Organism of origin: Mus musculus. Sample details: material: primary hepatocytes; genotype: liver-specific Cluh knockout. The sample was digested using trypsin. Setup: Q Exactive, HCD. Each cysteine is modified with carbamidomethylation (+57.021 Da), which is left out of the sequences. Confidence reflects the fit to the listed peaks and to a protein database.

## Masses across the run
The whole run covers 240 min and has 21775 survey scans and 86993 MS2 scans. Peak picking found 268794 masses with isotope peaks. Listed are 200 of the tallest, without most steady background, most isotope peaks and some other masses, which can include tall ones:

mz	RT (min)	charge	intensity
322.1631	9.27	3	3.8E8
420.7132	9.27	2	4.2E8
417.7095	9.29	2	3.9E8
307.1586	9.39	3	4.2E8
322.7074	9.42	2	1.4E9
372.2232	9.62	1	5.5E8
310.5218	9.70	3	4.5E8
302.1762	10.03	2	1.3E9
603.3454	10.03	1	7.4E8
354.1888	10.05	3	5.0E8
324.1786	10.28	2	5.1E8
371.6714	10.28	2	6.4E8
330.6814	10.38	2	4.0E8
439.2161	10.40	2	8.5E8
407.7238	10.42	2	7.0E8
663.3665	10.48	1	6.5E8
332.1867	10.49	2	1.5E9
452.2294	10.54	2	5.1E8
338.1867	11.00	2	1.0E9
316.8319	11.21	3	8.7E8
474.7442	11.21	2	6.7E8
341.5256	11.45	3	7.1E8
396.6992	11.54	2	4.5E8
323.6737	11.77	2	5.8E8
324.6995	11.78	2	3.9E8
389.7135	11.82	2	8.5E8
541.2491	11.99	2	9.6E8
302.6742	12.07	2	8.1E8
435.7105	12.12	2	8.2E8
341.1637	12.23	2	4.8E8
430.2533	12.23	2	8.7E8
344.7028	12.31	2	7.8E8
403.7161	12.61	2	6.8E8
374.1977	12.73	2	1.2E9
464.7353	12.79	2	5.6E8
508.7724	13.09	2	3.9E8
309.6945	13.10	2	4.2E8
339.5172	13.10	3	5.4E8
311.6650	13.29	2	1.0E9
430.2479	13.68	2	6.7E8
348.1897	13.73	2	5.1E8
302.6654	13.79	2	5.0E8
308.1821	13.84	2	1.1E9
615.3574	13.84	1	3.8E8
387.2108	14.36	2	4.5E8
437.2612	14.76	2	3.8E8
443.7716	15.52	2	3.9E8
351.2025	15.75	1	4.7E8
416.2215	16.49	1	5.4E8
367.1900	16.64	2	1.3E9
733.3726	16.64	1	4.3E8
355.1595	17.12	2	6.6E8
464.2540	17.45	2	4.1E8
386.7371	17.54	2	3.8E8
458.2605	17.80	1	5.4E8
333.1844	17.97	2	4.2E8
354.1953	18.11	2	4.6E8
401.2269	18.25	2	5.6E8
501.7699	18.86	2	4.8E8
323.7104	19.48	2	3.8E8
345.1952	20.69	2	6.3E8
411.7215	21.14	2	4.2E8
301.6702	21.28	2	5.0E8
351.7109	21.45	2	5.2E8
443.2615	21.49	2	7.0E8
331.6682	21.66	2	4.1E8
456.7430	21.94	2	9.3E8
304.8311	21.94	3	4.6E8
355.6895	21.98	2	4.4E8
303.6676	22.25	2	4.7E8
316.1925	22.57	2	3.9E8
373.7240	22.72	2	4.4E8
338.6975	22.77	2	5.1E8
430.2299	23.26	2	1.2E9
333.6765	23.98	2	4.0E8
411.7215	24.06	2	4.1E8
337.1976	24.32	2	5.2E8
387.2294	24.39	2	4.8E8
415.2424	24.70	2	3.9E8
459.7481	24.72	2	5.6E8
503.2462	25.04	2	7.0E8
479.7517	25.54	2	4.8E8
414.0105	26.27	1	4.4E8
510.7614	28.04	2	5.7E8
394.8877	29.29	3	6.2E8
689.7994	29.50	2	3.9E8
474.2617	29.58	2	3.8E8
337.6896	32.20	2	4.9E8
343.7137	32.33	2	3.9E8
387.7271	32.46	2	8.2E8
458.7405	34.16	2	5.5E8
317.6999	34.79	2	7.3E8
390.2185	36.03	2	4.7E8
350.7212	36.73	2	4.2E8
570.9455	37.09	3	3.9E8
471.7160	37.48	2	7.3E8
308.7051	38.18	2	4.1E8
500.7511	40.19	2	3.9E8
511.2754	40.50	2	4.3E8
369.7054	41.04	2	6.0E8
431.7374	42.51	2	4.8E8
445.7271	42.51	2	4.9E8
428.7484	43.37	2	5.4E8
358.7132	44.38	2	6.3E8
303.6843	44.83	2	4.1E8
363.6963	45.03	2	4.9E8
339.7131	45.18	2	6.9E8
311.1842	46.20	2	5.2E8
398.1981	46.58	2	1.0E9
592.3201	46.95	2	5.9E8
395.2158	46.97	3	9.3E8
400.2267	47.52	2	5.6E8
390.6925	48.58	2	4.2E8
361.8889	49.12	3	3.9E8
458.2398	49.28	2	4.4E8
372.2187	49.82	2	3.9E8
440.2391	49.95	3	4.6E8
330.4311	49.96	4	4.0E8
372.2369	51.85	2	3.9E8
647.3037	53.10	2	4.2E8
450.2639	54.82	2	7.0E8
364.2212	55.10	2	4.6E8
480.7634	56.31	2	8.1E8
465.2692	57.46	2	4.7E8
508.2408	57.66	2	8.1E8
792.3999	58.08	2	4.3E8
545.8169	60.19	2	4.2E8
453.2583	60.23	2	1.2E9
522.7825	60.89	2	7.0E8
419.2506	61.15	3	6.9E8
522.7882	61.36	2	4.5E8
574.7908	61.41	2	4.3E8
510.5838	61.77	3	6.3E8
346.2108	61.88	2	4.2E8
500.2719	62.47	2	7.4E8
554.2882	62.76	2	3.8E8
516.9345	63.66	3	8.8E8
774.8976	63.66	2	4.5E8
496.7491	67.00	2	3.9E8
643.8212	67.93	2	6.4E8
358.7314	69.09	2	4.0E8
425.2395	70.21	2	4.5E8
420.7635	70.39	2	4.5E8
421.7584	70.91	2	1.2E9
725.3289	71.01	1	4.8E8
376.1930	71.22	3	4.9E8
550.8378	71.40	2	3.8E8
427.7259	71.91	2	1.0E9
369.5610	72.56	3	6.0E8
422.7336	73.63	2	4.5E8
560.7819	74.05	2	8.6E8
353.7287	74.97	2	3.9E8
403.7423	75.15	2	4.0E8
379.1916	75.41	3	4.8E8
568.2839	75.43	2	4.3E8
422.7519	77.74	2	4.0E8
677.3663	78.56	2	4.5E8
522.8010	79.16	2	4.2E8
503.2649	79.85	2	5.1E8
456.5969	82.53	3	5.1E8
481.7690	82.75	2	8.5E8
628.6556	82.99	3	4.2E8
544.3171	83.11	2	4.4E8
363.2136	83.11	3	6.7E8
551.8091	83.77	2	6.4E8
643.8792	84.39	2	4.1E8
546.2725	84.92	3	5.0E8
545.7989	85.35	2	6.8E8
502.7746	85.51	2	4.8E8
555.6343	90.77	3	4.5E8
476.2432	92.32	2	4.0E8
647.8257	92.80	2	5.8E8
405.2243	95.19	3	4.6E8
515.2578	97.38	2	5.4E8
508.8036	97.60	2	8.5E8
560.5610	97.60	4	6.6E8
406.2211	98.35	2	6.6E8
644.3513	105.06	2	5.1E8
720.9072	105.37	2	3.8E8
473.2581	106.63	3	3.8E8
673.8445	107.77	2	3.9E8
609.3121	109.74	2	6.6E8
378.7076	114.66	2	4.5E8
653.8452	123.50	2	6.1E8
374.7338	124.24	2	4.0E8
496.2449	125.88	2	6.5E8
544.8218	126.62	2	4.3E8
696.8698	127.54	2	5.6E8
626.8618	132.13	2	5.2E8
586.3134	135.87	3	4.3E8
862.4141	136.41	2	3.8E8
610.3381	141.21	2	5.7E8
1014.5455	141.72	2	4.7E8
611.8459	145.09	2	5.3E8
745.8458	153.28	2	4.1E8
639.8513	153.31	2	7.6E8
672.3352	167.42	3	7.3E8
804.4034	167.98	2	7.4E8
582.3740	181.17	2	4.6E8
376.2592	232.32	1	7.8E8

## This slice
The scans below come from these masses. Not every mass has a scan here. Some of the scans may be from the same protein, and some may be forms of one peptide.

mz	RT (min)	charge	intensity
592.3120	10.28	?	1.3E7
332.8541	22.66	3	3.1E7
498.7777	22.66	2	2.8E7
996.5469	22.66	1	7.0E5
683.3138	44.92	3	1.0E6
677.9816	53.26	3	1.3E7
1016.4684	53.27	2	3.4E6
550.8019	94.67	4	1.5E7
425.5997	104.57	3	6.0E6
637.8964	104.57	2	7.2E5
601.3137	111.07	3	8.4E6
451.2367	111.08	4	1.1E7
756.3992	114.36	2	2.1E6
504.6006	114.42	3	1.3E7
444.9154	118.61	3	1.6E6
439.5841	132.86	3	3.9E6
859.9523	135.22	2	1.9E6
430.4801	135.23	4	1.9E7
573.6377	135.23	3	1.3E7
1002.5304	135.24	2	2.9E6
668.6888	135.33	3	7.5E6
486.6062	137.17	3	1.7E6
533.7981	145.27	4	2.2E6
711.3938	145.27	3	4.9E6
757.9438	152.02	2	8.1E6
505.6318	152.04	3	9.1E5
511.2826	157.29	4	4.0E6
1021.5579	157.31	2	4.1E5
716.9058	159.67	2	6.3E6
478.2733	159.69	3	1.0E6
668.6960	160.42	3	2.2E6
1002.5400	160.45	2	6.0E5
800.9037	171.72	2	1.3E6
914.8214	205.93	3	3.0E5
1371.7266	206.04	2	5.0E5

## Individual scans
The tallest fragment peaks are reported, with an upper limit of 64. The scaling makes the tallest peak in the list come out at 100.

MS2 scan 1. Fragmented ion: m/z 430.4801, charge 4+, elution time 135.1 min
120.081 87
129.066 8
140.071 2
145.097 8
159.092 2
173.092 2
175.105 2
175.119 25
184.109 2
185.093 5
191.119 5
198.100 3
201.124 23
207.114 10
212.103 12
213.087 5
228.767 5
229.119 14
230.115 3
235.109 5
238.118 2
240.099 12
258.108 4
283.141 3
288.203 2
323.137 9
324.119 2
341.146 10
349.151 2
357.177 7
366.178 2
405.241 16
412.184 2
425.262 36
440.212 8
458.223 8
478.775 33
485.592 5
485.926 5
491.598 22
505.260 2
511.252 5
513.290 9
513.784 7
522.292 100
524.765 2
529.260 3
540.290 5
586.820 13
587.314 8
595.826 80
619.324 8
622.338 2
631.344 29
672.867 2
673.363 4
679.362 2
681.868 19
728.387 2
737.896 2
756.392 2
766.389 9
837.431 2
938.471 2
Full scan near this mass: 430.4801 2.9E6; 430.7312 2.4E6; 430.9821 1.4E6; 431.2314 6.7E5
Annotated peaks: 175.119 -> y1; 288.203 -> y2; 425.262 -> y3; 540.290 -> y4; 405.241 -> y6 2+; 478.775 -> y7 2+; 522.292 -> y8 2+; 595.826 -> y9 2+; 631.344 -> y10 2+; 681.868 -> y11 2+; 229.119 -> b2; 357.177 -> b3; 458.223 -> b4; 529.260 -> b5; 679.362 -> y5-NH3; 513.290 -> y8-H2O 2+; 586.820 -> y9-H2O 2+; 587.314 -> y9-NH3 2+; 622.338 -> y10-H2O 2+; 672.867 -> y11-H2O 2+; 440.212 -> b4-H2O; 511.252 -> b5-H2O; 201.124 -> a2; 145.097 -> internal TA-CO; 173.092 -> internal TA; 207.114 -> internal FS-CO; 212.103 -> internal QT-H2O; 230.115 -> internal QT; 235.109 -> internal FS; 240.099 -> internal EQ-H2O; 258.108 -> internal EQ; 366.178 -> internal DHL; 120.081 -> imm. F
Putative peptide: VEQTAFSFLRDHLR (confidence 99%)

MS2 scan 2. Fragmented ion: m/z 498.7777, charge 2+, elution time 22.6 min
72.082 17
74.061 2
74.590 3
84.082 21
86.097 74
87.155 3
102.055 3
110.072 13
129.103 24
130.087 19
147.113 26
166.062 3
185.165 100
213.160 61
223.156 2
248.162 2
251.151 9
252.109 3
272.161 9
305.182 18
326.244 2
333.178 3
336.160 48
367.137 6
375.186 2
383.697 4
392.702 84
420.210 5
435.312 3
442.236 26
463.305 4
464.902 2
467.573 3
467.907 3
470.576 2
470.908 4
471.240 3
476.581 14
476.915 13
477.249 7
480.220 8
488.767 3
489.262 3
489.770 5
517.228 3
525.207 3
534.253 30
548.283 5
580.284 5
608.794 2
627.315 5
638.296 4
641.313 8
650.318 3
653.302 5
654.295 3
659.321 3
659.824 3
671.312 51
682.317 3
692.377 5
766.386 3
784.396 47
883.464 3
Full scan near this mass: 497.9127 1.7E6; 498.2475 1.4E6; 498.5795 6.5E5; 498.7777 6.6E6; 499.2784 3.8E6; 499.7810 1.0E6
Annotated peaks: 147.113 -> y1; 248.162 -> y2; 305.182 -> y3; 420.210 -> y4; 534.253 -> y5; 671.312 -> y6; 336.160 -> y6 2+; 784.396 -> y7; 392.702 -> y7 2+; 883.464 -> y8; 442.236 -> y8 2+; 213.160 -> b2; 326.244 -> b3; 463.305 -> b4; 692.377 -> b6; 129.103 -> y1-H2O; 130.087 -> y1-NH3; 517.228 -> y5-NH3; 653.302 -> y6-H2O; 766.386 -> y7-H2O; 383.697 -> y7-H2O 2+; 185.165 -> a2; 489.770 -> precursor-H2O 2+; 223.156 -> internal IH-CO; 251.151 -> internal IH; 252.109 -> internal HN; 367.137 -> internal HND; 480.220 -> internal IHND; 72.082 -> imm. V; 74.061 -> imm. T; 84.082 -> imm. K-NH3; 86.097 -> imm. L/I; 110.072 -> imm. H
Putative peptide: LVIHNDGTK (confidence 99%)

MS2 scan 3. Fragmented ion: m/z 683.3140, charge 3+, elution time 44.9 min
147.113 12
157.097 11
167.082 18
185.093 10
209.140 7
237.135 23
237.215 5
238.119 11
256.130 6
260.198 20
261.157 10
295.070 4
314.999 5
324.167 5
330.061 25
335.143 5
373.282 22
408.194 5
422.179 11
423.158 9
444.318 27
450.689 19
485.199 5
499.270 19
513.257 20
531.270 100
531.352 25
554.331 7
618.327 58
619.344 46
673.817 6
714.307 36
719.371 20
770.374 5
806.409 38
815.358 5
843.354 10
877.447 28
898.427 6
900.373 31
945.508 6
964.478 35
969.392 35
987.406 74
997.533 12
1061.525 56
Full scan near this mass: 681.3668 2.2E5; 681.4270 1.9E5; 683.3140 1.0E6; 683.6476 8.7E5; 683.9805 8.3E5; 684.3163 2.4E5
Annotated peaks: 147.113 -> y1; 261.157 -> y2; 618.327 -> y5; 719.371 -> y6; 806.409 -> y7; 877.447 -> y8; 964.478 -> y9; 1061.525 -> y10; 531.270 -> y10 2+; 237.135 -> b2; 324.167 -> b3; 714.307 -> b7; 843.354 -> b8; 422.179 -> b8 2+; 900.373 -> b9; 450.689 -> b9 2+; 987.406 -> b10; 554.331 -> y5-CH4SO; 997.533 -> y10-CH4SO; 499.270 -> y10-CH4SO 2+; 969.392 -> b10-H2O; 485.199 -> b10-H2O 2+; 209.140 -> a2; 815.358 -> a8; 157.097 -> internal SP-CO; 167.082 -> internal SP-H2O; 185.093 -> internal SP; 238.119 -> internal PSA-H2O; 256.130 -> internal PSA
Putative peptide: HVSTSSDEGSPSASTPM[Oxidation]INK (confidence 99%)

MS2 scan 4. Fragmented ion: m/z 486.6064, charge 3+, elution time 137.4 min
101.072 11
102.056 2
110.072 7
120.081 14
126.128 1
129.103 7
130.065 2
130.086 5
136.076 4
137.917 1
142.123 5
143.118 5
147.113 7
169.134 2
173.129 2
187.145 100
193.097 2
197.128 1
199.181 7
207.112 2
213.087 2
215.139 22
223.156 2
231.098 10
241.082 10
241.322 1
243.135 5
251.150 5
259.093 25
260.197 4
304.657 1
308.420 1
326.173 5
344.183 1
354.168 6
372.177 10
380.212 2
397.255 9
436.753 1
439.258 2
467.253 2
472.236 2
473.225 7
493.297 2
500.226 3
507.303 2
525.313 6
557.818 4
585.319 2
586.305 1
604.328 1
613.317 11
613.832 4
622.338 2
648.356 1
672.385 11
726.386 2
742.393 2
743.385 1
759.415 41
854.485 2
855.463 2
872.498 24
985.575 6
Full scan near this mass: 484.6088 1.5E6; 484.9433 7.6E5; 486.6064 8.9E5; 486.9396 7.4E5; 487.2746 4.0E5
Annotated peaks: 147.113 -> y1; 260.197 -> y2; 397.255 -> y3; 525.313 -> y4; 672.385 -> y5; 759.415 -> y6; 380.212 -> y6 2+; 872.498 -> y7; 436.753 -> y7 2+; 985.575 -> y8; 493.297 -> y8 2+; 557.818 -> y9 2+; 622.338 -> y10 2+; 215.139 -> b2; 344.183 -> b3; 473.225 -> b4; 586.305 -> b5; 129.103 -> y1-H2O; 130.086 -> y1-NH3; 507.303 -> y4-H2O; 742.393 -> y6-NH3; 854.485 -> y7-H2O; 855.463 -> y7-NH3; 613.832 -> y10-NH3 2+; 197.128 -> b2-H2O; 326.173 -> b3-H2O; 187.145 -> a2; 223.156 -> internal HL-CO; 231.098 -> internal EE-CO; 241.082 -> internal EE-H2O; 243.135 -> internal IE; 251.150 -> internal HL; 259.093 -> internal EE; 354.168 -> internal IEE-H2O; 372.177 -> internal IEE; 500.226 -> internal SFQH; 101.072 -> imm. Q; 102.056 -> imm. E; 110.072 -> imm. H; 120.081 -> imm. F
Putative peptide: TIEEIISFQHLK (confidence 99%)

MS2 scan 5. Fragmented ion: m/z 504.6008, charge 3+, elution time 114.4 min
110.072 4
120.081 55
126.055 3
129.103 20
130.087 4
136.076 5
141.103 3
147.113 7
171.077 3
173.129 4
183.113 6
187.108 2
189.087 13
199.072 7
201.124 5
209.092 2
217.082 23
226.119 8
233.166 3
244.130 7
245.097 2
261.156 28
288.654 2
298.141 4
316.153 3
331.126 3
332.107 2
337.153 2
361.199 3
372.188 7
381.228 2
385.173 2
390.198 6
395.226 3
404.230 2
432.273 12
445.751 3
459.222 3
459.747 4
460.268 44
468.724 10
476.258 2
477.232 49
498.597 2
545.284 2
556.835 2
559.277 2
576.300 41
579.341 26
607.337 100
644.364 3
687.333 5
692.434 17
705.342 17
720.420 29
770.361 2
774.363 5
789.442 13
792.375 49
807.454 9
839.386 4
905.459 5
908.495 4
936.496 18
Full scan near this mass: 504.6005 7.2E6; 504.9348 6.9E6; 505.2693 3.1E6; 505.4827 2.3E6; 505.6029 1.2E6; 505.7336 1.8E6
Annotated peaks: 147.113 -> y1; 261.156 -> y2; 390.198 -> y3; 477.232 -> y4; 576.300 -> y5; 288.654 -> y5 2+; 705.342 -> y6; 792.375 -> y7; 905.459 -> y8; 361.199 -> b3; 460.268 -> b4; 607.337 -> b5; 720.420 -> b6; 807.454 -> b7; 404.230 -> b7 2+; 936.496 -> b8; 129.103 -> y1-H2O; 130.087 -> y1-NH3; 244.130 -> y2-NH3; 372.188 -> y3-H2O; 459.222 -> y4-H2O; 559.277 -> y5-NH3; 687.333 -> y6-H2O; 774.363 -> y7-H2O; 789.442 -> b7-H2O; 395.226 -> b7-H2O 2+; 459.747 -> b8-H2O 2+; 432.273 -> a4; 579.341 -> a5; 908.495 -> a8; 498.597 -> precursor-H2O 3+; 173.129 -> internal LS-CO; 183.113 -> internal LS-H2O; 187.108 -> internal VS; 189.087 -> internal SE-CO; 199.072 -> internal SE-H2O; 201.124 -> internal LS; 217.082 -> internal SE; 298.141 -> internal SEV-H2O; 316.153 -> internal SEV; 331.126 -> internal SEN; 120.081 -> imm. F
Putative peptide: RFGVFLSEVSENK (confidence 99%)

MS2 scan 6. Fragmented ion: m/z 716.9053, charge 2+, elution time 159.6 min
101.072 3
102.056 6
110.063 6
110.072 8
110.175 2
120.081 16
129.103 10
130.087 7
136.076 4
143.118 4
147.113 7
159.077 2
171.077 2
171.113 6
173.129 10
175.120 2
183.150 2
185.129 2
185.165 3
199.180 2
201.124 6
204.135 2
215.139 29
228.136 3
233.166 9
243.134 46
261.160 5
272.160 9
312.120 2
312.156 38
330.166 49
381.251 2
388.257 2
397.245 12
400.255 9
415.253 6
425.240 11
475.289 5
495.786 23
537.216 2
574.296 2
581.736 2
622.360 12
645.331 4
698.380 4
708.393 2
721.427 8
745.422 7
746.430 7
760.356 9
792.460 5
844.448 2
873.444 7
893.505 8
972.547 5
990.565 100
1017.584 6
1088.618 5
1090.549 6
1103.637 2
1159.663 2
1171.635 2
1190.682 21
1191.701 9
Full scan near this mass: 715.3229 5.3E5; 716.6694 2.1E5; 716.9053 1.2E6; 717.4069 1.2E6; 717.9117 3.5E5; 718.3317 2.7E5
Annotated peaks: 147.113 -> y1; 388.257 -> y3; 475.289 -> y4; 622.360 -> y5; 721.427 -> y6; 792.460 -> y7; 893.505 -> y8; 990.565 -> y9; 495.786 -> y9 2+; 1190.682 -> y11; 243.134 -> b2; 330.166 -> b3; 129.103 -> y1-H2O; 130.087 -> y1-NH3; 972.547 -> y9-H2O; 312.156 -> b3-H2O; 425.240 -> b4-H2O; 215.139 -> a2; 708.393 -> precursor-NH3 2+; 143.118 -> internal AV-CO; 171.113 -> internal AV; 173.129 -> internal SL-CO; 201.124 -> internal SL; 272.160 -> internal TAV; 101.072 -> imm. Q; 102.056 -> imm. E; 120.081 -> imm. F
Putative peptide: LESLPTAVFSLQK (confidence 99%)
Likely interfering peptide: MPPYDEETQAIIDAAQEAR/3 at m/z 716.67, with 175.120 -> y1; 574.296 -> y5; 645.331 -> y6; 760.356 -> y7; 873.444 -> y8

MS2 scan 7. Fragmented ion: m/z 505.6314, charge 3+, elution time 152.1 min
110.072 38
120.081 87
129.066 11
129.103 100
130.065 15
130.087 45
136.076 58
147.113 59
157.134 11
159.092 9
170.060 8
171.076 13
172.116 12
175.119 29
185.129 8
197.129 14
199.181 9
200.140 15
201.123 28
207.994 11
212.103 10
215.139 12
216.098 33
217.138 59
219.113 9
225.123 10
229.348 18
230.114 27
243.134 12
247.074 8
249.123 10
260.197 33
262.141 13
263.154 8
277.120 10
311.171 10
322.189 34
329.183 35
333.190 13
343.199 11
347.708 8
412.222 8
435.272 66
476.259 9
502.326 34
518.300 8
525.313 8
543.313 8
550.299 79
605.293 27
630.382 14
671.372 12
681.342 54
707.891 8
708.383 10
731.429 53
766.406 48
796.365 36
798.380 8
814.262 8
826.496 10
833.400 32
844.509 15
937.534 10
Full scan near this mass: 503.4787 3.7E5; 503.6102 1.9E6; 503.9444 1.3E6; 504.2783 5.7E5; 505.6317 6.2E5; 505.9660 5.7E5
Annotated peaks: 147.113 -> y1; 260.197 -> y2; 502.326 -> y4; 630.382 -> y5; 731.429 -> y6; 844.509 -> y7; 201.123 -> b2; 329.183 -> b3; 543.313 -> b5; 671.372 -> b6; 129.103 -> y1-H2O; 130.087 -> y1-NH3; 826.496 -> y7-H2O; 311.171 -> b3-H2O; 343.199 -> internal QLT
Putative peptide: ISQLTQLTQLELK (confidence 99%)

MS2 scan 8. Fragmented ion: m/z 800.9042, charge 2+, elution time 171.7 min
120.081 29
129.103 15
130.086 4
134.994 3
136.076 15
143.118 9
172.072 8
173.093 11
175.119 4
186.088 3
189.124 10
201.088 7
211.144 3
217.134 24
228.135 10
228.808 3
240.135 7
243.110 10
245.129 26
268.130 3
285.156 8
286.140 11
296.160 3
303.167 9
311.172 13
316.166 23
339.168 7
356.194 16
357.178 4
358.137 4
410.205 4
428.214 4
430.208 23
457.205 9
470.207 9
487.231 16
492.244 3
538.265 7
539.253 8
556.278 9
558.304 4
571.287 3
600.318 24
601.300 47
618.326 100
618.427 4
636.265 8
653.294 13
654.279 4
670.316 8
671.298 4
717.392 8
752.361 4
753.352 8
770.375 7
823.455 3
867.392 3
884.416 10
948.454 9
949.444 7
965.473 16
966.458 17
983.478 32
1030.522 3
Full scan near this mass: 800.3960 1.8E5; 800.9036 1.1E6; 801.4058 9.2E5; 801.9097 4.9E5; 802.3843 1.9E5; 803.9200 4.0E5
Annotated peaks: 189.124 -> y2; 303.167 -> y3; 618.326 -> y6; 717.392 -> y7; 201.088 -> b2; 428.214 -> b4; 556.278 -> b5; 671.298 -> b6; 770.375 -> b7; 884.416 -> b8; 983.478 -> b9; 285.156 -> y3-H2O; 286.140 -> y3-NH3; 356.194 -> y4-H2O; 357.178 -> y4-NH3; 601.300 -> y6-NH3; 296.160 -> b3-H2O; 410.205 -> b4-H2O; 538.265 -> b5-H2O; 539.253 -> b5-NH3; 653.294 -> b6-H2O; 654.279 -> b6-NH3; 752.361 -> b7-H2O; 753.352 -> b7-NH3; 867.392 -> b8-NH3; 965.473 -> b9-H2O; 966.458 -> b9-NH3; 173.093 -> a2; 172.072 -> internal NG; 186.088 -> internal AN; 217.134 -> internal PF-CO; 228.135 -> internal LN; 243.110 -> internal NQ; 245.129 -> internal PF; 311.172 -> internal NVP; 316.166 -> internal PFA; 358.137 -> internal NQD; 430.208 -> internal PFAN; 457.205 -> internal NQDV; 487.231 -> internal PFANG; 120.081 -> imm. F
Putative peptide: EALNQDVNVPFANGI (confidence 99%)

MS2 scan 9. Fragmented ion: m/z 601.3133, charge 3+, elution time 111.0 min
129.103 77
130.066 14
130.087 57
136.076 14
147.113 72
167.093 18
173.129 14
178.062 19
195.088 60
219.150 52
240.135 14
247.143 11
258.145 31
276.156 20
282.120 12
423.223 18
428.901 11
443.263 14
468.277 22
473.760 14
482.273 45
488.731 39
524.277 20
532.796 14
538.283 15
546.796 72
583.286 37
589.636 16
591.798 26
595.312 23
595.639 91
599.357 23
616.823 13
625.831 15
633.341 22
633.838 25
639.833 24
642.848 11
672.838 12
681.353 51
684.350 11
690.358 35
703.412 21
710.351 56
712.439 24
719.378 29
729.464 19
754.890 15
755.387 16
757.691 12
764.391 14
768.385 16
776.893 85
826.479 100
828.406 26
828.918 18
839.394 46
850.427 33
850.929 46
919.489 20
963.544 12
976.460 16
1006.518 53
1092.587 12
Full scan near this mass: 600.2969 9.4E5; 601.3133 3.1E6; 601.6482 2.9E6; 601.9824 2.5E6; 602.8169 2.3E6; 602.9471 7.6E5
Annotated peaks: 147.113 -> y1; 276.156 -> y2; 423.223 -> y3; 524.277 -> y4; 710.351 -> y5; 839.394 -> y6; 976.460 -> y7; 488.731 -> y7 2+; 599.357 -> b5; 712.439 -> b6; 826.479 -> b7; 963.544 -> b8; 482.273 -> b8 2+; 1092.587 -> b9; 546.796 -> b9 2+; 639.833 -> b10 2+; 690.358 -> b11 2+; 828.406 -> b13 2+; 129.103 -> y1-H2O; 130.087 -> y1-NH3; 258.145 -> y2-H2O; 130.066 -> y2-NH3 2+; 473.760 -> b8-NH3 2+; 538.283 -> b9-NH3 2+; 681.353 -> b11-H2O 2+; 754.890 -> b12-H2O 2+; 755.387 -> b12-NH3 2+; 595.312 -> precursor-H2O 3+; 595.639 -> precursor-NH3 3+
Putative peptide: LREISLNHEWTFEK (confidence 99%)

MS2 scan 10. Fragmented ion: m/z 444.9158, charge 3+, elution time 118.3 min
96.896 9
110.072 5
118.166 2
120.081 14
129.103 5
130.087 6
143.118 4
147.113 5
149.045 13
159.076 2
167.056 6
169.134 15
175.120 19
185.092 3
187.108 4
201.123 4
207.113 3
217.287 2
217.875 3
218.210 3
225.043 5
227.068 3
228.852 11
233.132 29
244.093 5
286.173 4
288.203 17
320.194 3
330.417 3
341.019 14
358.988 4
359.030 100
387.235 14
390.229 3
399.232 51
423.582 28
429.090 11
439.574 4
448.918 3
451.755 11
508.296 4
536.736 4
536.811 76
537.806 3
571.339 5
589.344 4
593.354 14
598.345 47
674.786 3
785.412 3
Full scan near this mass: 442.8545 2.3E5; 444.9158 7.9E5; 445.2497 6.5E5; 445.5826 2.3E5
Annotated peaks: 175.120 -> y1; 288.203 -> y2; 387.235 -> y6 2+; 451.755 -> y7 2+; 508.296 -> y8 2+; 536.811 -> y9 2+; 593.354 -> y10 2+; 399.232 -> y3-H2O; 233.132 -> a2; 423.582 -> precursor-CH4SO 3+
Putative peptide: M[Oxidation]IGLESLRELR (confidence 99%)

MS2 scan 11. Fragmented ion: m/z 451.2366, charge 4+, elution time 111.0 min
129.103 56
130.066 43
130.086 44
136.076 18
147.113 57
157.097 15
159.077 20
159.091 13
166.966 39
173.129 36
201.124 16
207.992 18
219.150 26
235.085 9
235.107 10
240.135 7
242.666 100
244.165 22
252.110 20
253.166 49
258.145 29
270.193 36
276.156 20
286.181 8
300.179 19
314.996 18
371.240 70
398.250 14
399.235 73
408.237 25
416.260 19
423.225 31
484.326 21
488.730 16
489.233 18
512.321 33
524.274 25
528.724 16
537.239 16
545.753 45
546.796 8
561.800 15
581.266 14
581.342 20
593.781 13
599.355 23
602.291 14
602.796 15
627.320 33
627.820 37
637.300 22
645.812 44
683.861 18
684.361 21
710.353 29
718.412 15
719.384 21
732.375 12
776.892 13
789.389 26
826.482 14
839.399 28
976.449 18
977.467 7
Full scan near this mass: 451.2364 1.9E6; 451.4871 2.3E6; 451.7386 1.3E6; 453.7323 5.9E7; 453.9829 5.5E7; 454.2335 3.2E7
The same neutral mass as scan 9, at another charge and at about the same time. Shared peaks include that scan's y1, y2, y3, y4, y5, y6, y7 and y7 2+.
Annotated peaks: 147.113 -> y1; 276.156 -> y2; 423.225 -> y3; 524.274 -> y4; 710.353 -> y5; 839.399 -> y6; 976.449 -> y7; 488.730 -> y7 2+; 545.753 -> y8 2+; 602.291 -> y9 2+; 645.812 -> y10 2+; 270.193 -> b2; 399.235 -> b3; 512.321 -> b4; 599.355 -> b5; 300.179 -> b5 2+; 826.482 -> b7; 546.796 -> b9 2+; 129.103 -> y1-H2O; 130.086 -> y1-NH3; 258.145 -> y2-H2O; 537.239 -> y8-NH3 2+; 593.781 -> y9-NH3 2+; 637.300 -> y10-NH3 2+; 253.166 -> b2-NH3; 581.342 -> b5-H2O; 371.240 -> a3; 484.326 -> a4; 173.129 -> internal IS-CO; 201.124 -> internal IS; 252.110 -> internal NH; 159.091 -> imm. W; 489.233 -> y7 2+ iso1; 602.796 -> y9 2+ iso1
Putative peptide: LREISLNHEWTFEK (confidence 99%)

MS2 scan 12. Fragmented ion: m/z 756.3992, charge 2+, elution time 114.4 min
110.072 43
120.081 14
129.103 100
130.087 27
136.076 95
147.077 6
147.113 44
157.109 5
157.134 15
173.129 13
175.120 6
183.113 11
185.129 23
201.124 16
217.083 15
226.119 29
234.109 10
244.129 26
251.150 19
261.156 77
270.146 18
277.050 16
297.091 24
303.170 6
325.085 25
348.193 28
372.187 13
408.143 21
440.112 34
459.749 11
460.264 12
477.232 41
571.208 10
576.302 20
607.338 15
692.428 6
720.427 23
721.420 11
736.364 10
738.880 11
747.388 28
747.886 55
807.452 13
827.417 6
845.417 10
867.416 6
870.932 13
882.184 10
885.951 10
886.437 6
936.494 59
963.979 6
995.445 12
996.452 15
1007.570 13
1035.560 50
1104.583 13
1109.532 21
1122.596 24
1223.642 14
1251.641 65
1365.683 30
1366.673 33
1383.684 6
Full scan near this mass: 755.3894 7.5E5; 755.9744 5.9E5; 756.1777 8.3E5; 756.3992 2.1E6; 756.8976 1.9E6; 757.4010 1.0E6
The same neutral mass as scan 5, at another charge and at about the same time. The peaks in common include scan 5's b5, b6, b7, b8, y1, y2, y4 and y5.
Annotated peaks: 147.113 -> y1; 261.156 -> y2; 477.232 -> y4; 576.302 -> y5; 460.264 -> b4; 607.338 -> b5; 720.427 -> b6; 807.452 -> b7; 936.494 -> b8; 1035.560 -> b9; 1122.596 -> b10; 1251.641 -> b11; 1365.683 -> b12; 129.103 -> y1-H2O; 130.087 -> y1-NH3; 244.129 -> y2-NH3; 372.187 -> y3-H2O; 459.749 -> b8-H2O 2+; 1104.583 -> b10-H2O; 692.428 -> a6; 1007.570 -> a9; 1223.642 -> a11; 747.388 -> precursor-H2O 2+; 747.886 -> precursor-NH3 2+; 173.129 -> internal LS-CO; 183.113 -> internal LS-H2O; 201.124 -> internal LS; 217.083 -> internal SE; 348.193 -> internal FLS; 120.081 -> imm. F
Putative peptide: RFGVFLSEVSENK (confidence 99%)

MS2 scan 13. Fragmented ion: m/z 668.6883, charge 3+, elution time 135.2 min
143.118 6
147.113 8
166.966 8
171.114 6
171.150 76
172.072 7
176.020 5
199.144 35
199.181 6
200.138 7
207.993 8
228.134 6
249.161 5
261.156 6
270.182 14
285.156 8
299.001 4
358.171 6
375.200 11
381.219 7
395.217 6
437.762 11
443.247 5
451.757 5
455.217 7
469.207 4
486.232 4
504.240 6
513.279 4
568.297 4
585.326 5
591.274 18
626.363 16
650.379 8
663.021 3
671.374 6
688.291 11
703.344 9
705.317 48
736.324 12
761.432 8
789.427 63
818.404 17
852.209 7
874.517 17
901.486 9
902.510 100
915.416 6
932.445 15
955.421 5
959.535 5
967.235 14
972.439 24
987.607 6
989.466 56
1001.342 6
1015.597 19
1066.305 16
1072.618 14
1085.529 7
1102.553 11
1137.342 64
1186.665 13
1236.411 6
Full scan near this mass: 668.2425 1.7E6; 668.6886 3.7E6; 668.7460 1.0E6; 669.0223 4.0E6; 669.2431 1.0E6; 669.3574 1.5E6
Annotated peaks: 147.113 -> y1; 261.156 -> y2; 375.200 -> y3; 504.240 -> y4; 591.274 -> y5; 705.317 -> y6; 818.404 -> y7; 932.445 -> y8; 989.466 -> y9; 1102.553 -> y10; 228.134 -> b2; 513.279 -> b4; 626.363 -> b5; 789.427 -> b6; 395.217 -> b6 2+; 902.510 -> b7; 451.757 -> b7 2+; 1015.597 -> b8; 1072.618 -> b9; 1186.665 -> b10; 650.379 -> b11 2+; 358.171 -> y3-NH3; 486.232 -> y4-H2O; 688.291 -> y6-NH3; 915.416 -> y8-NH3; 972.439 -> y9-NH3; 1085.529 -> y10-NH3; 443.247 -> b7-NH3 2+; 585.326 -> b10-NH3 2+; 200.138 -> a2; 761.432 -> a6; 874.517 -> a7; 987.607 -> a8; 663.021 -> precursor-NH3 3+; 143.118 -> internal IG-CO; 171.114 -> internal IG; 172.072 -> internal GN; 285.156 -> internal IGN
Putative peptide: NLRELYLIGNLNSENNK (confidence 99%)

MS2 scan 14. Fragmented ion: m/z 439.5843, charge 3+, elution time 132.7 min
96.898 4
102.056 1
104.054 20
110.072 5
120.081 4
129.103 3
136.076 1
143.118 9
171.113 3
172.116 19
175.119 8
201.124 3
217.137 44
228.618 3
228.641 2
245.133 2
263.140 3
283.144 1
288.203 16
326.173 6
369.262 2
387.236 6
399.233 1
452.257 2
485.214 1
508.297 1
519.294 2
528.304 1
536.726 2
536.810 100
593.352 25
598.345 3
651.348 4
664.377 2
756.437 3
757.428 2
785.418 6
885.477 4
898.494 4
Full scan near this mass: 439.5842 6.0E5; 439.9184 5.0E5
Against scan 10, the neutral mass is about 15.99 Da lighter. Recurring here: scan 10's y1, y2, y6 2+, y8 2+, y9 2+ and y10 2+.
Annotated peaks: 175.119 -> y1; 288.203 -> y2; 387.236 -> y6 2+; 508.297 -> y8 2+; 536.810 -> y9 2+; 593.352 -> y10 2+; 245.133 -> b2; 399.233 -> y3-H2O; 756.437 -> y6-NH3; 885.477 -> y7-NH3; 217.137 -> a2; 143.118 -> internal IG-CO; 171.113 -> internal IG; 201.124 -> internal SL; 102.056 -> imm. E; 104.054 -> imm. M
Putative peptide: MIGLESLRELR (confidence 99%)

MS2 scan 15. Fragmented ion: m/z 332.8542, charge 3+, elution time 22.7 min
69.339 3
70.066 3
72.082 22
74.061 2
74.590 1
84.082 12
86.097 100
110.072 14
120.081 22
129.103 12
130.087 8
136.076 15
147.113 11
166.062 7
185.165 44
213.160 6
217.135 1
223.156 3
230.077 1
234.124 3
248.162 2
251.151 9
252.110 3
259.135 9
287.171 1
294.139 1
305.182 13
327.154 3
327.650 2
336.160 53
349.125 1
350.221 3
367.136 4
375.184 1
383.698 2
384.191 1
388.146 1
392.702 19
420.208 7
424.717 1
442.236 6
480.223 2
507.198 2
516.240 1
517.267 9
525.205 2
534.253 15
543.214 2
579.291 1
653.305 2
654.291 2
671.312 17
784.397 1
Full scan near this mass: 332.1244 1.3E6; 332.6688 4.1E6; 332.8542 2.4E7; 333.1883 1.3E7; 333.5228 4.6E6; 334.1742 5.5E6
Same neutral mass as scan 2, in a different charge state and at about the same time. The peaks in common include that scan's y3, y4, y5, y6, y6 2+, y7, y7 2+ and y8 2+.
Annotated peaks: 147.113 -> y1; 74.061 -> y1 2+; 248.162 -> y2; 305.182 -> y3; 420.208 -> y4; 534.253 -> y5; 671.312 -> y6; 336.160 -> y6 2+; 784.397 -> y7; 392.702 -> y7 2+; 442.236 -> y8 2+; 213.160 -> b2; 129.103 -> y1-H2O; 130.087 -> y1-NH3; 287.171 -> y3-H2O; 516.240 -> y5-H2O; 653.305 -> y6-H2O; 654.291 -> y6-NH3; 327.154 -> y6-H2O 2+; 327.650 -> y6-NH3 2+; 383.698 -> y7-H2O 2+; 384.191 -> y7-NH3 2+; 185.165 -> a2; 223.156 -> internal IH-CO; 230.077 -> internal ND; 251.151 -> internal IH; 252.110 -> internal HN; 350.221 -> internal VIH; 367.136 -> internal HND; 388.146 -> internal NDGT; 480.223 -> internal IHND; 72.082 -> imm. V; 84.082 -> imm. K-NH3; 86.097 -> imm. L/I; 110.072 -> imm. H
Putative peptide: LVIHNDGTK (confidence 99%)

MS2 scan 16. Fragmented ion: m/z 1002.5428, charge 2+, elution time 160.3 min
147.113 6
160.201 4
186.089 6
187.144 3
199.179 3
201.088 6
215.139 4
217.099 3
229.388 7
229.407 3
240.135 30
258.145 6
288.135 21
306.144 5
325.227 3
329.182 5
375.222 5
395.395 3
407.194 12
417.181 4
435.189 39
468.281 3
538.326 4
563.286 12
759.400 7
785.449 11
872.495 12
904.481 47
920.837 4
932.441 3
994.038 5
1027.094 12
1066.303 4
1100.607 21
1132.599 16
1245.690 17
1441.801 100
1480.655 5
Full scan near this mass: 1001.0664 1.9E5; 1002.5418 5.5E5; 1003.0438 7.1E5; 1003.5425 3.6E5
Annotated peaks: 147.113 -> y1; 375.222 -> y3; 904.481 -> y8; 1132.599 -> y10; 1245.690 -> y11; 1441.801 -> y13; 785.449 -> y14 2+; 306.144 -> b3; 435.189 -> b4; 563.286 -> b5; 759.400 -> b7; 872.495 -> b8; 1100.607 -> b10; 217.099 -> b2-H2O; 288.135 -> b3-H2O; 417.181 -> b4-H2O; 407.194 -> a4; 994.038 -> precursor-NH3 2+; 187.144 -> internal TI-CO; 201.088 -> internal AE; 215.139 -> internal TI; 240.135 -> internal EK-H2O; 258.145 -> internal EK; 325.227 -> internal KPV; 329.182 -> internal AEK; 538.326 -> internal PVIEV
Putative peptide: FSAEKPVIEVPSMTILDK (confidence 90%)

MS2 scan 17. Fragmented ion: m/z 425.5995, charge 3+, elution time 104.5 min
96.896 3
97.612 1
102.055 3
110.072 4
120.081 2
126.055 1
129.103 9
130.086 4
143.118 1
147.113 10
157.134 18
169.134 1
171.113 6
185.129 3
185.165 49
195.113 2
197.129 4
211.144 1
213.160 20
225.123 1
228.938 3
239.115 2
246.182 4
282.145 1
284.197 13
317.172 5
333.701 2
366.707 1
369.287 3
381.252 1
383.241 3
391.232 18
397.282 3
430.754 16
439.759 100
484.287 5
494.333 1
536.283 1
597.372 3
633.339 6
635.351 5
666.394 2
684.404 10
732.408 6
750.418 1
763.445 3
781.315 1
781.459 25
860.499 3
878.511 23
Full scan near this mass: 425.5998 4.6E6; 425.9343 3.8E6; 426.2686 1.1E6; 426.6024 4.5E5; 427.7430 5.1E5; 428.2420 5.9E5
Annotated peaks: 147.113 -> y1; 246.182 -> y2; 383.241 -> y3; 484.287 -> y4; 597.372 -> y5; 684.404 -> y6; 781.459 -> y7; 391.232 -> y7 2+; 878.511 -> y8; 439.759 -> y8 2+; 213.160 -> b2; 284.197 -> b3; 397.282 -> b4; 494.333 -> b5; 129.103 -> y1-H2O; 130.086 -> y1-NH3; 666.394 -> y6-H2O; 333.701 -> y6-H2O 2+; 763.445 -> y7-H2O; 860.499 -> y8-H2O; 430.754 -> y8-H2O 2+; 185.165 -> a2; 369.287 -> a4; 143.118 -> internal VA-CO; 157.134 -> internal AI-CO; 171.113 -> internal VA; 185.129 -> internal AI; 195.113 -> internal PP; 211.144 -> internal IP; 239.115 -> internal TH; 282.145 -> internal PPS; 381.252 -> internal VAIP; 536.283 -> internal PSITH; 633.339 -> internal PPSITH; 635.351 -> internal PSITHV; 110.072 -> imm. H
Putative peptide: IVAIPPSITHVK (confidence 99%)

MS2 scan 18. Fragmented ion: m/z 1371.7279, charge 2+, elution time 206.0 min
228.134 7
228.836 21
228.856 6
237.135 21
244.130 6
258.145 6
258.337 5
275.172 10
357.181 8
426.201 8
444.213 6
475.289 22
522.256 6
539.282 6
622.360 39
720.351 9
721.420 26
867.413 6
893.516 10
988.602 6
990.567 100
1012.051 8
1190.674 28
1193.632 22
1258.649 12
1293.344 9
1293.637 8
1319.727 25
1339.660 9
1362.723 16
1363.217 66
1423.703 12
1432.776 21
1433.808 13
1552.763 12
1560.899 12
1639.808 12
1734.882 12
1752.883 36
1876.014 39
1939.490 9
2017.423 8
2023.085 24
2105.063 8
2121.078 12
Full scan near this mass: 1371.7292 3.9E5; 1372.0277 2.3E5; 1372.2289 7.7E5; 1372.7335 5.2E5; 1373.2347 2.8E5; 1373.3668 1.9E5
Against scan 6, the neutral mass is about 1309.65 Da heavier. Recurring here: that scan's y4, y5, y6, y8, y9 and y11. Shifted by that mass: scan 6's b2 to 1552.763 (b13 here), b3 to 1639.808 (b14 here).
Annotated peaks: 275.172 -> y2; 475.289 -> y4; 622.360 -> y5; 721.420 -> y6; 893.516 -> y8; 990.567 -> y9; 1190.674 -> y11; 1319.727 -> y12; 1432.776 -> y13; 1560.899 -> y14; 1876.014 -> y17; 2023.085 -> y18; 1012.051 -> y18 2+; 1193.632 -> y21 2+; 228.134 -> b2; 357.181 -> b3; 444.213 -> b4; 720.351 -> b6; 867.413 -> b7; 1423.703 -> b12; 1552.763 -> b13; 1639.808 -> b14; 1752.883 -> b15; 2121.078 -> b19; 258.145 -> y2-NH3; 426.201 -> b4-H2O; 539.282 -> b5-H2O; 1293.637 -> b11-NH3; 1734.882 -> b15-H2O; 1362.723 -> precursor-H2O 2+; 1363.217 -> precursor-NH3 2+
Putative peptide: NLESLYFSNNKLESLPTAVFSLQK (confidence 99%)

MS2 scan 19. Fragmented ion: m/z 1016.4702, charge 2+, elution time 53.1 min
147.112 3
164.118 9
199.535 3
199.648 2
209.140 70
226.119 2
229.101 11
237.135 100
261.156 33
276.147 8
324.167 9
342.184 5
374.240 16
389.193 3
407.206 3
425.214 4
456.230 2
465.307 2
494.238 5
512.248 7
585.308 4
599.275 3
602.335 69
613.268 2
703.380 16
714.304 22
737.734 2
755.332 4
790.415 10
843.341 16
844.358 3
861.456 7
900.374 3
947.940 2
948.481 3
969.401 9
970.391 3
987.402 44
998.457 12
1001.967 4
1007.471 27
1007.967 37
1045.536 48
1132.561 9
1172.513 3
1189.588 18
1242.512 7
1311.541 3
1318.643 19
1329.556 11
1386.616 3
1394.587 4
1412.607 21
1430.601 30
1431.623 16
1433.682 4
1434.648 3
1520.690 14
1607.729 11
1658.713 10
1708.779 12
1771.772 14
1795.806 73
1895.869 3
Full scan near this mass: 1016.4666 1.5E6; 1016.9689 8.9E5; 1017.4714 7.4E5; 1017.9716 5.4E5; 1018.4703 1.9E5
Against scan 3, the neutral mass is about 15.99 Da lighter. Shared peaks include scan 3's b2, b3, b7, b8, b9, b10, y1 and y2. Moved by the same mass: scan 3's y5 to 602.335, y6 to 703.380, y7 to 790.415, y8 to 861.456, y9 to 948.481.
Annotated peaks: 147.112 -> y1; 261.156 -> y2; 374.240 -> y3; 602.335 -> y5; 703.380 -> y6; 790.415 -> y7; 861.456 -> y8; 948.481 -> y9; 1045.536 -> y10; 1132.561 -> y11; 1189.588 -> y12; 1318.643 -> y13; 1520.690 -> y15; 1607.729 -> y16; 1708.779 -> y17; 1795.806 -> y18; 947.940 -> y19 2+; 237.135 -> b2; 324.167 -> b3; 425.214 -> b4; 512.248 -> b5; 599.275 -> b6; 714.304 -> b7; 843.341 -> b8; 900.374 -> b9; 987.402 -> b10; 1242.512 -> b13; 1329.556 -> b14; 1430.601 -> b15; 1658.713 -> b17; 1771.772 -> b18; 585.308 -> y5-NH3; 407.206 -> b4-H2O; 494.238 -> b5-H2O; 969.401 -> b10-H2O; 1311.541 -> b14-H2O; 1412.607 -> b15-H2O; 755.332 -> b16-H2O 2+; 209.140 -> a2; 1007.471 -> precursor-H2O 2+; 1007.967 -> precursor-NH3 2+; 229.101 -> internal PM; 342.184 -> internal PMI; 456.230 -> internal PMIN
Putative peptide: HVSTSSDEGSPSASTPMINK (confidence 99%)

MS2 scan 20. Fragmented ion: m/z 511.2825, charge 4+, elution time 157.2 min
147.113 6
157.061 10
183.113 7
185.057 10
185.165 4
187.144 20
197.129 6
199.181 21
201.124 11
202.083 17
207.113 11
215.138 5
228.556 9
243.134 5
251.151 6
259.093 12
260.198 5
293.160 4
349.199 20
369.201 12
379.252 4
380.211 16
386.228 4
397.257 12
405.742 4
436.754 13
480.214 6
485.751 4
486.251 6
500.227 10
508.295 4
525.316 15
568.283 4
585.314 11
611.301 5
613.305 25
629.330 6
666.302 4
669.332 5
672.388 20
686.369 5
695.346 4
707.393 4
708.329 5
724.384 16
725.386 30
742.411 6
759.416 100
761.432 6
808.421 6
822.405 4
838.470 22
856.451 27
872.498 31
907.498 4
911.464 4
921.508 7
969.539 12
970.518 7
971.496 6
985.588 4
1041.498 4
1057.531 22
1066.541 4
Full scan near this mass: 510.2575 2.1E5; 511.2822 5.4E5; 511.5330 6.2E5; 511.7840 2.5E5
Compared with scan 4, the neutral mass is about 584.30 Da heavier. The peaks in common include that scan's y3, y4, y5, y6, y6 2+, y7, y7 2+ and y8. Shifted by that mass: scan 4's b4 to 1057.531 (b9 here).
Annotated peaks: 147.113 -> y1; 260.198 -> y2; 397.257 -> y3; 525.316 -> y4; 672.388 -> y5; 759.416 -> y6; 380.211 -> y6 2+; 872.498 -> y7; 436.754 -> y7 2+; 985.588 -> y8; 202.083 -> b2; 585.314 -> b5; 293.160 -> b5 2+; 686.369 -> b6; 1057.531 -> b9; 508.295 -> y4-NH3; 969.539 -> y16-NH3 2+; 185.057 -> b2-NH3; 568.283 -> b5-NH3; 669.332 -> b6-NH3; 911.464 -> b8-NH3; 183.113 -> internal IS-H2O; 187.144 -> internal TI-CO; 197.129 -> internal TI-H2O; 201.124 -> internal IS; 215.138 -> internal TI; 243.134 -> internal IE; 251.151 -> internal HL; 259.093 -> internal EE; 500.227 -> internal SFQH
Putative peptide: SNNIRTIEEIISFQHLK (confidence 99%)

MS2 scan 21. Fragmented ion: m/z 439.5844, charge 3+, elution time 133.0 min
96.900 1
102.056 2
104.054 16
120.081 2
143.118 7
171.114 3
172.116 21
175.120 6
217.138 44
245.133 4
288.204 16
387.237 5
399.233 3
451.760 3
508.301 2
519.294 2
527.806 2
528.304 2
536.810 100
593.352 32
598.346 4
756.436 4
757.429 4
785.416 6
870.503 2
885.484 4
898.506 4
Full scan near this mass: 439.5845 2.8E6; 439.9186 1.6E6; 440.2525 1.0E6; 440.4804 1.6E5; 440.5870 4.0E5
Same precursor as scan 14 and at about the same time. Recurring here: scan 14's b2, y1, y2, y6 2+, y8 2+, y9 2+ and y10 2+.
Annotated peaks: 175.120 -> y1; 288.204 -> y2; 387.237 -> y6 2+; 451.760 -> y7 2+; 508.301 -> y8 2+; 536.810 -> y9 2+; 593.352 -> y10 2+; 245.133 -> b2; 399.233 -> y3-H2O; 756.436 -> y6-NH3; 885.484 -> y7-NH3; 527.806 -> y9-H2O 2+; 217.138 -> a2; 143.118 -> internal IG-CO; 171.114 -> internal IG; 102.056 -> imm. E; 104.054 -> imm. M; 528.304 -> y9-H2O 2+ iso1
Putative peptide: MIGLESLRELR (confidence 99%)

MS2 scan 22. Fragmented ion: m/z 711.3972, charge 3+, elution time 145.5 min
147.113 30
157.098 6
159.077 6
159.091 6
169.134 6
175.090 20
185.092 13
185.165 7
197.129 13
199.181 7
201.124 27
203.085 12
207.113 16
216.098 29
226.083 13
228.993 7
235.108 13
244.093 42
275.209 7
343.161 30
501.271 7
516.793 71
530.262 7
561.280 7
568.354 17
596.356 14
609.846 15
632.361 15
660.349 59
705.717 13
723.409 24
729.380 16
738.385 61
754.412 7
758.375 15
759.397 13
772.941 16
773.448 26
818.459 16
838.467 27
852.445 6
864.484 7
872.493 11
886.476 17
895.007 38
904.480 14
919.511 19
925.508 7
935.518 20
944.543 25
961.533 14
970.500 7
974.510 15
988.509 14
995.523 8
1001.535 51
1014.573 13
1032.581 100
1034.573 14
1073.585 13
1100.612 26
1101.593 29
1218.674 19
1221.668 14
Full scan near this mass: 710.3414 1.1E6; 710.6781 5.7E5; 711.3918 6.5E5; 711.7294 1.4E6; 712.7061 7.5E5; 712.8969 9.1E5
Compared with scan 16, this peptide measures about 128.10 Da heavier. Shared peaks include that scan's b8, b10 and y1. Moved by the same mass: scan 16's y8 to 1032.581 (y9 here).
Annotated peaks: 147.113 -> y1; 275.209 -> y2; 1032.581 -> y9; 516.793 -> y9 2+; 235.108 -> b2; 872.493 -> b8; 1001.535 -> b9; 501.271 -> b9 2+; 1100.612 -> b10; 1014.573 -> y9-H2O; 207.113 -> a2; 705.717 -> precursor-NH3 3+
Putative peptide: FSAEKPVIEVPSMTILDKK (confidence 90%)

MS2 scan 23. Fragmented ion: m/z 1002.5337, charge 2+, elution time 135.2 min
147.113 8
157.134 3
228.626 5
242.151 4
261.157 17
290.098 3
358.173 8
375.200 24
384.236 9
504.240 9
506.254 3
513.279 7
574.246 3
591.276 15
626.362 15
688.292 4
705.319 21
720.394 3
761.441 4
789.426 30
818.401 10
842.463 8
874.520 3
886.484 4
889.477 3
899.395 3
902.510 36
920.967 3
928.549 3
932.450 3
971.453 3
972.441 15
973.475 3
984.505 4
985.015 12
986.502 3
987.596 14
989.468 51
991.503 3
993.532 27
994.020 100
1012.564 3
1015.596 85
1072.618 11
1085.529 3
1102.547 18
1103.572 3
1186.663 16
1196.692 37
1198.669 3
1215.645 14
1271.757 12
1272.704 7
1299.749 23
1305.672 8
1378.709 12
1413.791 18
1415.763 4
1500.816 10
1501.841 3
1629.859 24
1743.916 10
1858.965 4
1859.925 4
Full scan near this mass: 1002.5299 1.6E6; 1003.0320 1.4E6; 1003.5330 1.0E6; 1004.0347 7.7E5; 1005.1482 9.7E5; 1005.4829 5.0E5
Same neutral mass as scan 13, at another charge and at about the same time. The peaks in common include scan 13's y3, y4, y5, y6, y7, y8, y9 and y10.
Annotated peaks: 147.113 -> y1; 261.157 -> y2; 375.200 -> y3; 504.240 -> y4; 591.276 -> y5; 705.319 -> y6; 818.401 -> y7; 932.450 -> y8; 989.468 -> y9; 1102.547 -> y10; 1215.645 -> y11; 1378.709 -> y12; 384.236 -> b3; 513.279 -> b4; 626.362 -> b5; 789.426 -> b6; 902.510 -> b7; 1015.596 -> b8; 1072.618 -> b9; 1186.663 -> b10; 1299.749 -> b11; 1413.791 -> b12; 1500.816 -> b13; 1629.859 -> b14; 1743.916 -> b15; 358.173 -> y3-NH3; 574.246 -> y5-NH3; 688.292 -> y6-NH3; 971.453 -> y9-H2O; 972.441 -> y9-NH3; 1085.529 -> y10-NH3; 920.967 -> b16-NH3 2+; 874.520 -> a7; 987.596 -> a8; 1271.757 -> a11; 993.532 -> precursor-H2O 2+; 994.020 -> precursor-NH3 2+
Putative peptide: NLRELYLIGNLNSENNK (confidence 99%)

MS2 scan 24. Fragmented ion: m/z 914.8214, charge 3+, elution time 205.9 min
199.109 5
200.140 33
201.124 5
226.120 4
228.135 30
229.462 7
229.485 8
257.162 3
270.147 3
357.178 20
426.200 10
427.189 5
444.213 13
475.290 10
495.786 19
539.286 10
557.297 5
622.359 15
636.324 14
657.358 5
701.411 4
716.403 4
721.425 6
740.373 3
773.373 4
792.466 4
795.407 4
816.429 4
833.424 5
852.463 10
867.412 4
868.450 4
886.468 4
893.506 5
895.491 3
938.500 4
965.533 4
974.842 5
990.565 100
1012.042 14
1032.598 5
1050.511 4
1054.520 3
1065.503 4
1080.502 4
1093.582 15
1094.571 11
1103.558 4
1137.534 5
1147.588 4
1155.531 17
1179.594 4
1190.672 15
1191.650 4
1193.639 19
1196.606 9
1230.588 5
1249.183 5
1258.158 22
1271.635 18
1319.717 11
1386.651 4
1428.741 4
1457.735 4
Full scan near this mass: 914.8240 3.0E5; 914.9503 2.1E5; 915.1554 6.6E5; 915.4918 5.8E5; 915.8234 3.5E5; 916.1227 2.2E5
The same neutral mass as scan 18, at another charge and at about the same time. Recurring here: that scan's y5, y6, y8, y9, y11, y12, y18 2+ and y21 2+.
Annotated peaks: 475.290 -> y4; 622.359 -> y5; 721.425 -> y6; 792.466 -> y7; 893.506 -> y8; 990.565 -> y9; 495.786 -> y9 2+; 1190.672 -> y11; 1319.717 -> y12; 938.500 -> y17 2+; 1012.042 -> y18 2+; 1093.582 -> y19 2+; 1193.639 -> y21 2+; 1258.158 -> y22 2+; 228.135 -> b2; 357.178 -> b3; 444.213 -> b4; 557.297 -> b5; 867.412 -> b7; 257.162 -> y2-H2O; 886.468 -> y16-NH3 2+; 426.200 -> b4-H2O; 427.189 -> b4-NH3; 539.286 -> b5-H2O; 200.140 -> a2; 199.109 -> internal PT; 201.124 -> internal SL; 270.147 -> internal PTA
Putative peptide: NLESLYFSNNKLESLPTAVFSLQK (confidence 99%)

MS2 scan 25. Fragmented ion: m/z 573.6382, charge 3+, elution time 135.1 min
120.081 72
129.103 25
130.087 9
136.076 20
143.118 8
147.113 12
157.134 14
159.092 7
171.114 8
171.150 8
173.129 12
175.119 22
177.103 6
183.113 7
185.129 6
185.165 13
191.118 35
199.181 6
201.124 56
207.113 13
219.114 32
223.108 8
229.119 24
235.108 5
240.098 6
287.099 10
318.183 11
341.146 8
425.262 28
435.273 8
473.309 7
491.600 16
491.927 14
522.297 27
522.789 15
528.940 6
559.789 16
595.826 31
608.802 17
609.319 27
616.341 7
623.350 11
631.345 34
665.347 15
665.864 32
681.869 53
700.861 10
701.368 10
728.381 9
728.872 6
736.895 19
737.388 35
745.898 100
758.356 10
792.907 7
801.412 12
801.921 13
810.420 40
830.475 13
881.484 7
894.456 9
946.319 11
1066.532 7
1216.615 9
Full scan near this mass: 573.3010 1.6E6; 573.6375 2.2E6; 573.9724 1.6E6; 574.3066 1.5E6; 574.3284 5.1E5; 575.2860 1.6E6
Same neutral mass as scan 1, in a different charge state and at about the same time. Recurring here: scan 1's b2, y1, y3, y8 2+, y9 2+, y10 2+ and y11 2+.
Annotated peaks: 175.119 -> y1; 425.262 -> y3; 522.297 -> y8 2+; 595.826 -> y9 2+; 631.345 -> y10 2+; 681.869 -> y11 2+; 745.898 -> y12 2+; 810.420 -> y13 2+; 229.119 -> b2; 736.895 -> y12-H2O 2+; 737.388 -> y12-NH3 2+; 801.412 -> y13-H2O 2+; 201.124 -> a2; 191.118 -> internal AF-CO; 207.113 -> internal FS-CO; 219.114 -> internal AF; 235.108 -> internal FS; 120.081 -> imm. F; 801.921 -> y13-H2O 2+ iso1
Putative peptide: VEQTAFSFLRDHLR (confidence 99%)

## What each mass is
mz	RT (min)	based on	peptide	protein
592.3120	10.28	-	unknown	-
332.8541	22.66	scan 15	LVIHNDGTK	Lrrc8d
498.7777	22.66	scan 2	LVIHNDGTK	Lrrc8d
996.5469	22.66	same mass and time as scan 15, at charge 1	LVIHNDGTK	Lrrc8d
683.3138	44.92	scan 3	HVSTSSDEGSPSASTPM[Oxidation]INK	Lrrc8d
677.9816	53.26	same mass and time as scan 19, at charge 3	HVSTSSDEGSPSASTPMINK	Lrrc8d
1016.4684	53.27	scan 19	HVSTSSDEGSPSASTPMINK	Lrrc8d
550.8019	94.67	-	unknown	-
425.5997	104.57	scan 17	IVAIPPSITHVK	Lrrc8d
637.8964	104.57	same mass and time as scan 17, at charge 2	IVAIPPSITHVK	Lrrc8d
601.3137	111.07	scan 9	LREISLNHEWTFEK	Lrrc8d
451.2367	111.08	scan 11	LREISLNHEWTFEK	Lrrc8d
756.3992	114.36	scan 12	RFGVFLSEVSENK	Lrrc8d
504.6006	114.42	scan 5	RFGVFLSEVSENK	Lrrc8d
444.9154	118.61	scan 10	M[Oxidation]IGLESLRELR	Lrrc8d
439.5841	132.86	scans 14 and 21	MIGLESLRELR	Lrrc8d
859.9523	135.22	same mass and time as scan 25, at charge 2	VEQTAFSFLRDHLR	Lrrc8d
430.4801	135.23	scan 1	VEQTAFSFLRDHLR	Lrrc8d
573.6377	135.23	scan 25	VEQTAFSFLRDHLR	Lrrc8d
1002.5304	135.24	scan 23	NLRELYLIGNLNSENNK	Lrrc8d
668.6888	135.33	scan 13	NLRELYLIGNLNSENNK	Lrrc8d
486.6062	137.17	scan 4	TIEEIISFQHLK	Lrrc8d
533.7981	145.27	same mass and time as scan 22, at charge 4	FSAEKPVIEVPSMTILDKK	Lrrc8d
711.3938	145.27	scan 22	FSAEKPVIEVPSMTILDKK	Lrrc8d
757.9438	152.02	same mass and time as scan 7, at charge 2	ISQLTQLTQLELK	Lrrc8d
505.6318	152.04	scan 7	ISQLTQLTQLELK	Lrrc8d
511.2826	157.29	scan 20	SNNIRTIEEIISFQHLK	Lrrc8d
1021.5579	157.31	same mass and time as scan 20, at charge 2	SNNIRTIEEIISFQHLK	Lrrc8d
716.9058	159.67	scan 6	LESLPTAVFSLQK	Lrrc8d
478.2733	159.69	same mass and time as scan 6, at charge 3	LESLPTAVFSLQK	Lrrc8d
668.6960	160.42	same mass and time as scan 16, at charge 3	FSAEKPVIEVPSMTILDK	Lrrc8d
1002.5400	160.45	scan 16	FSAEKPVIEVPSMTILDK	Lrrc8d
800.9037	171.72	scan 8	EALNQDVNVPFANGI	Lrrc8d
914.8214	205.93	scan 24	NLESLYFSNNKLESLPTAVFSLQK	Lrrc8d
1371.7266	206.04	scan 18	NLESLYFSNNKLESLPTAVFSLQK	Lrrc8d

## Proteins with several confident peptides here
- Scans 1, 2, 3, 4, 5, 6, 7, 8, 9, 10, 11, 12, 13, 14, 15, 16, 17, 18, 19, 20, 21, 22, 23, 24 and 25: 16 peptides of Volume-regulated anion channel subunit LRRC8D (Lrrc8d, Q8BGR2). These scans cover residues 238-257, 262-280, 434-460, 528-541, 562-589, 617-625, 668-684, 696-731, 795-807 and 845-859 of its 859 residues.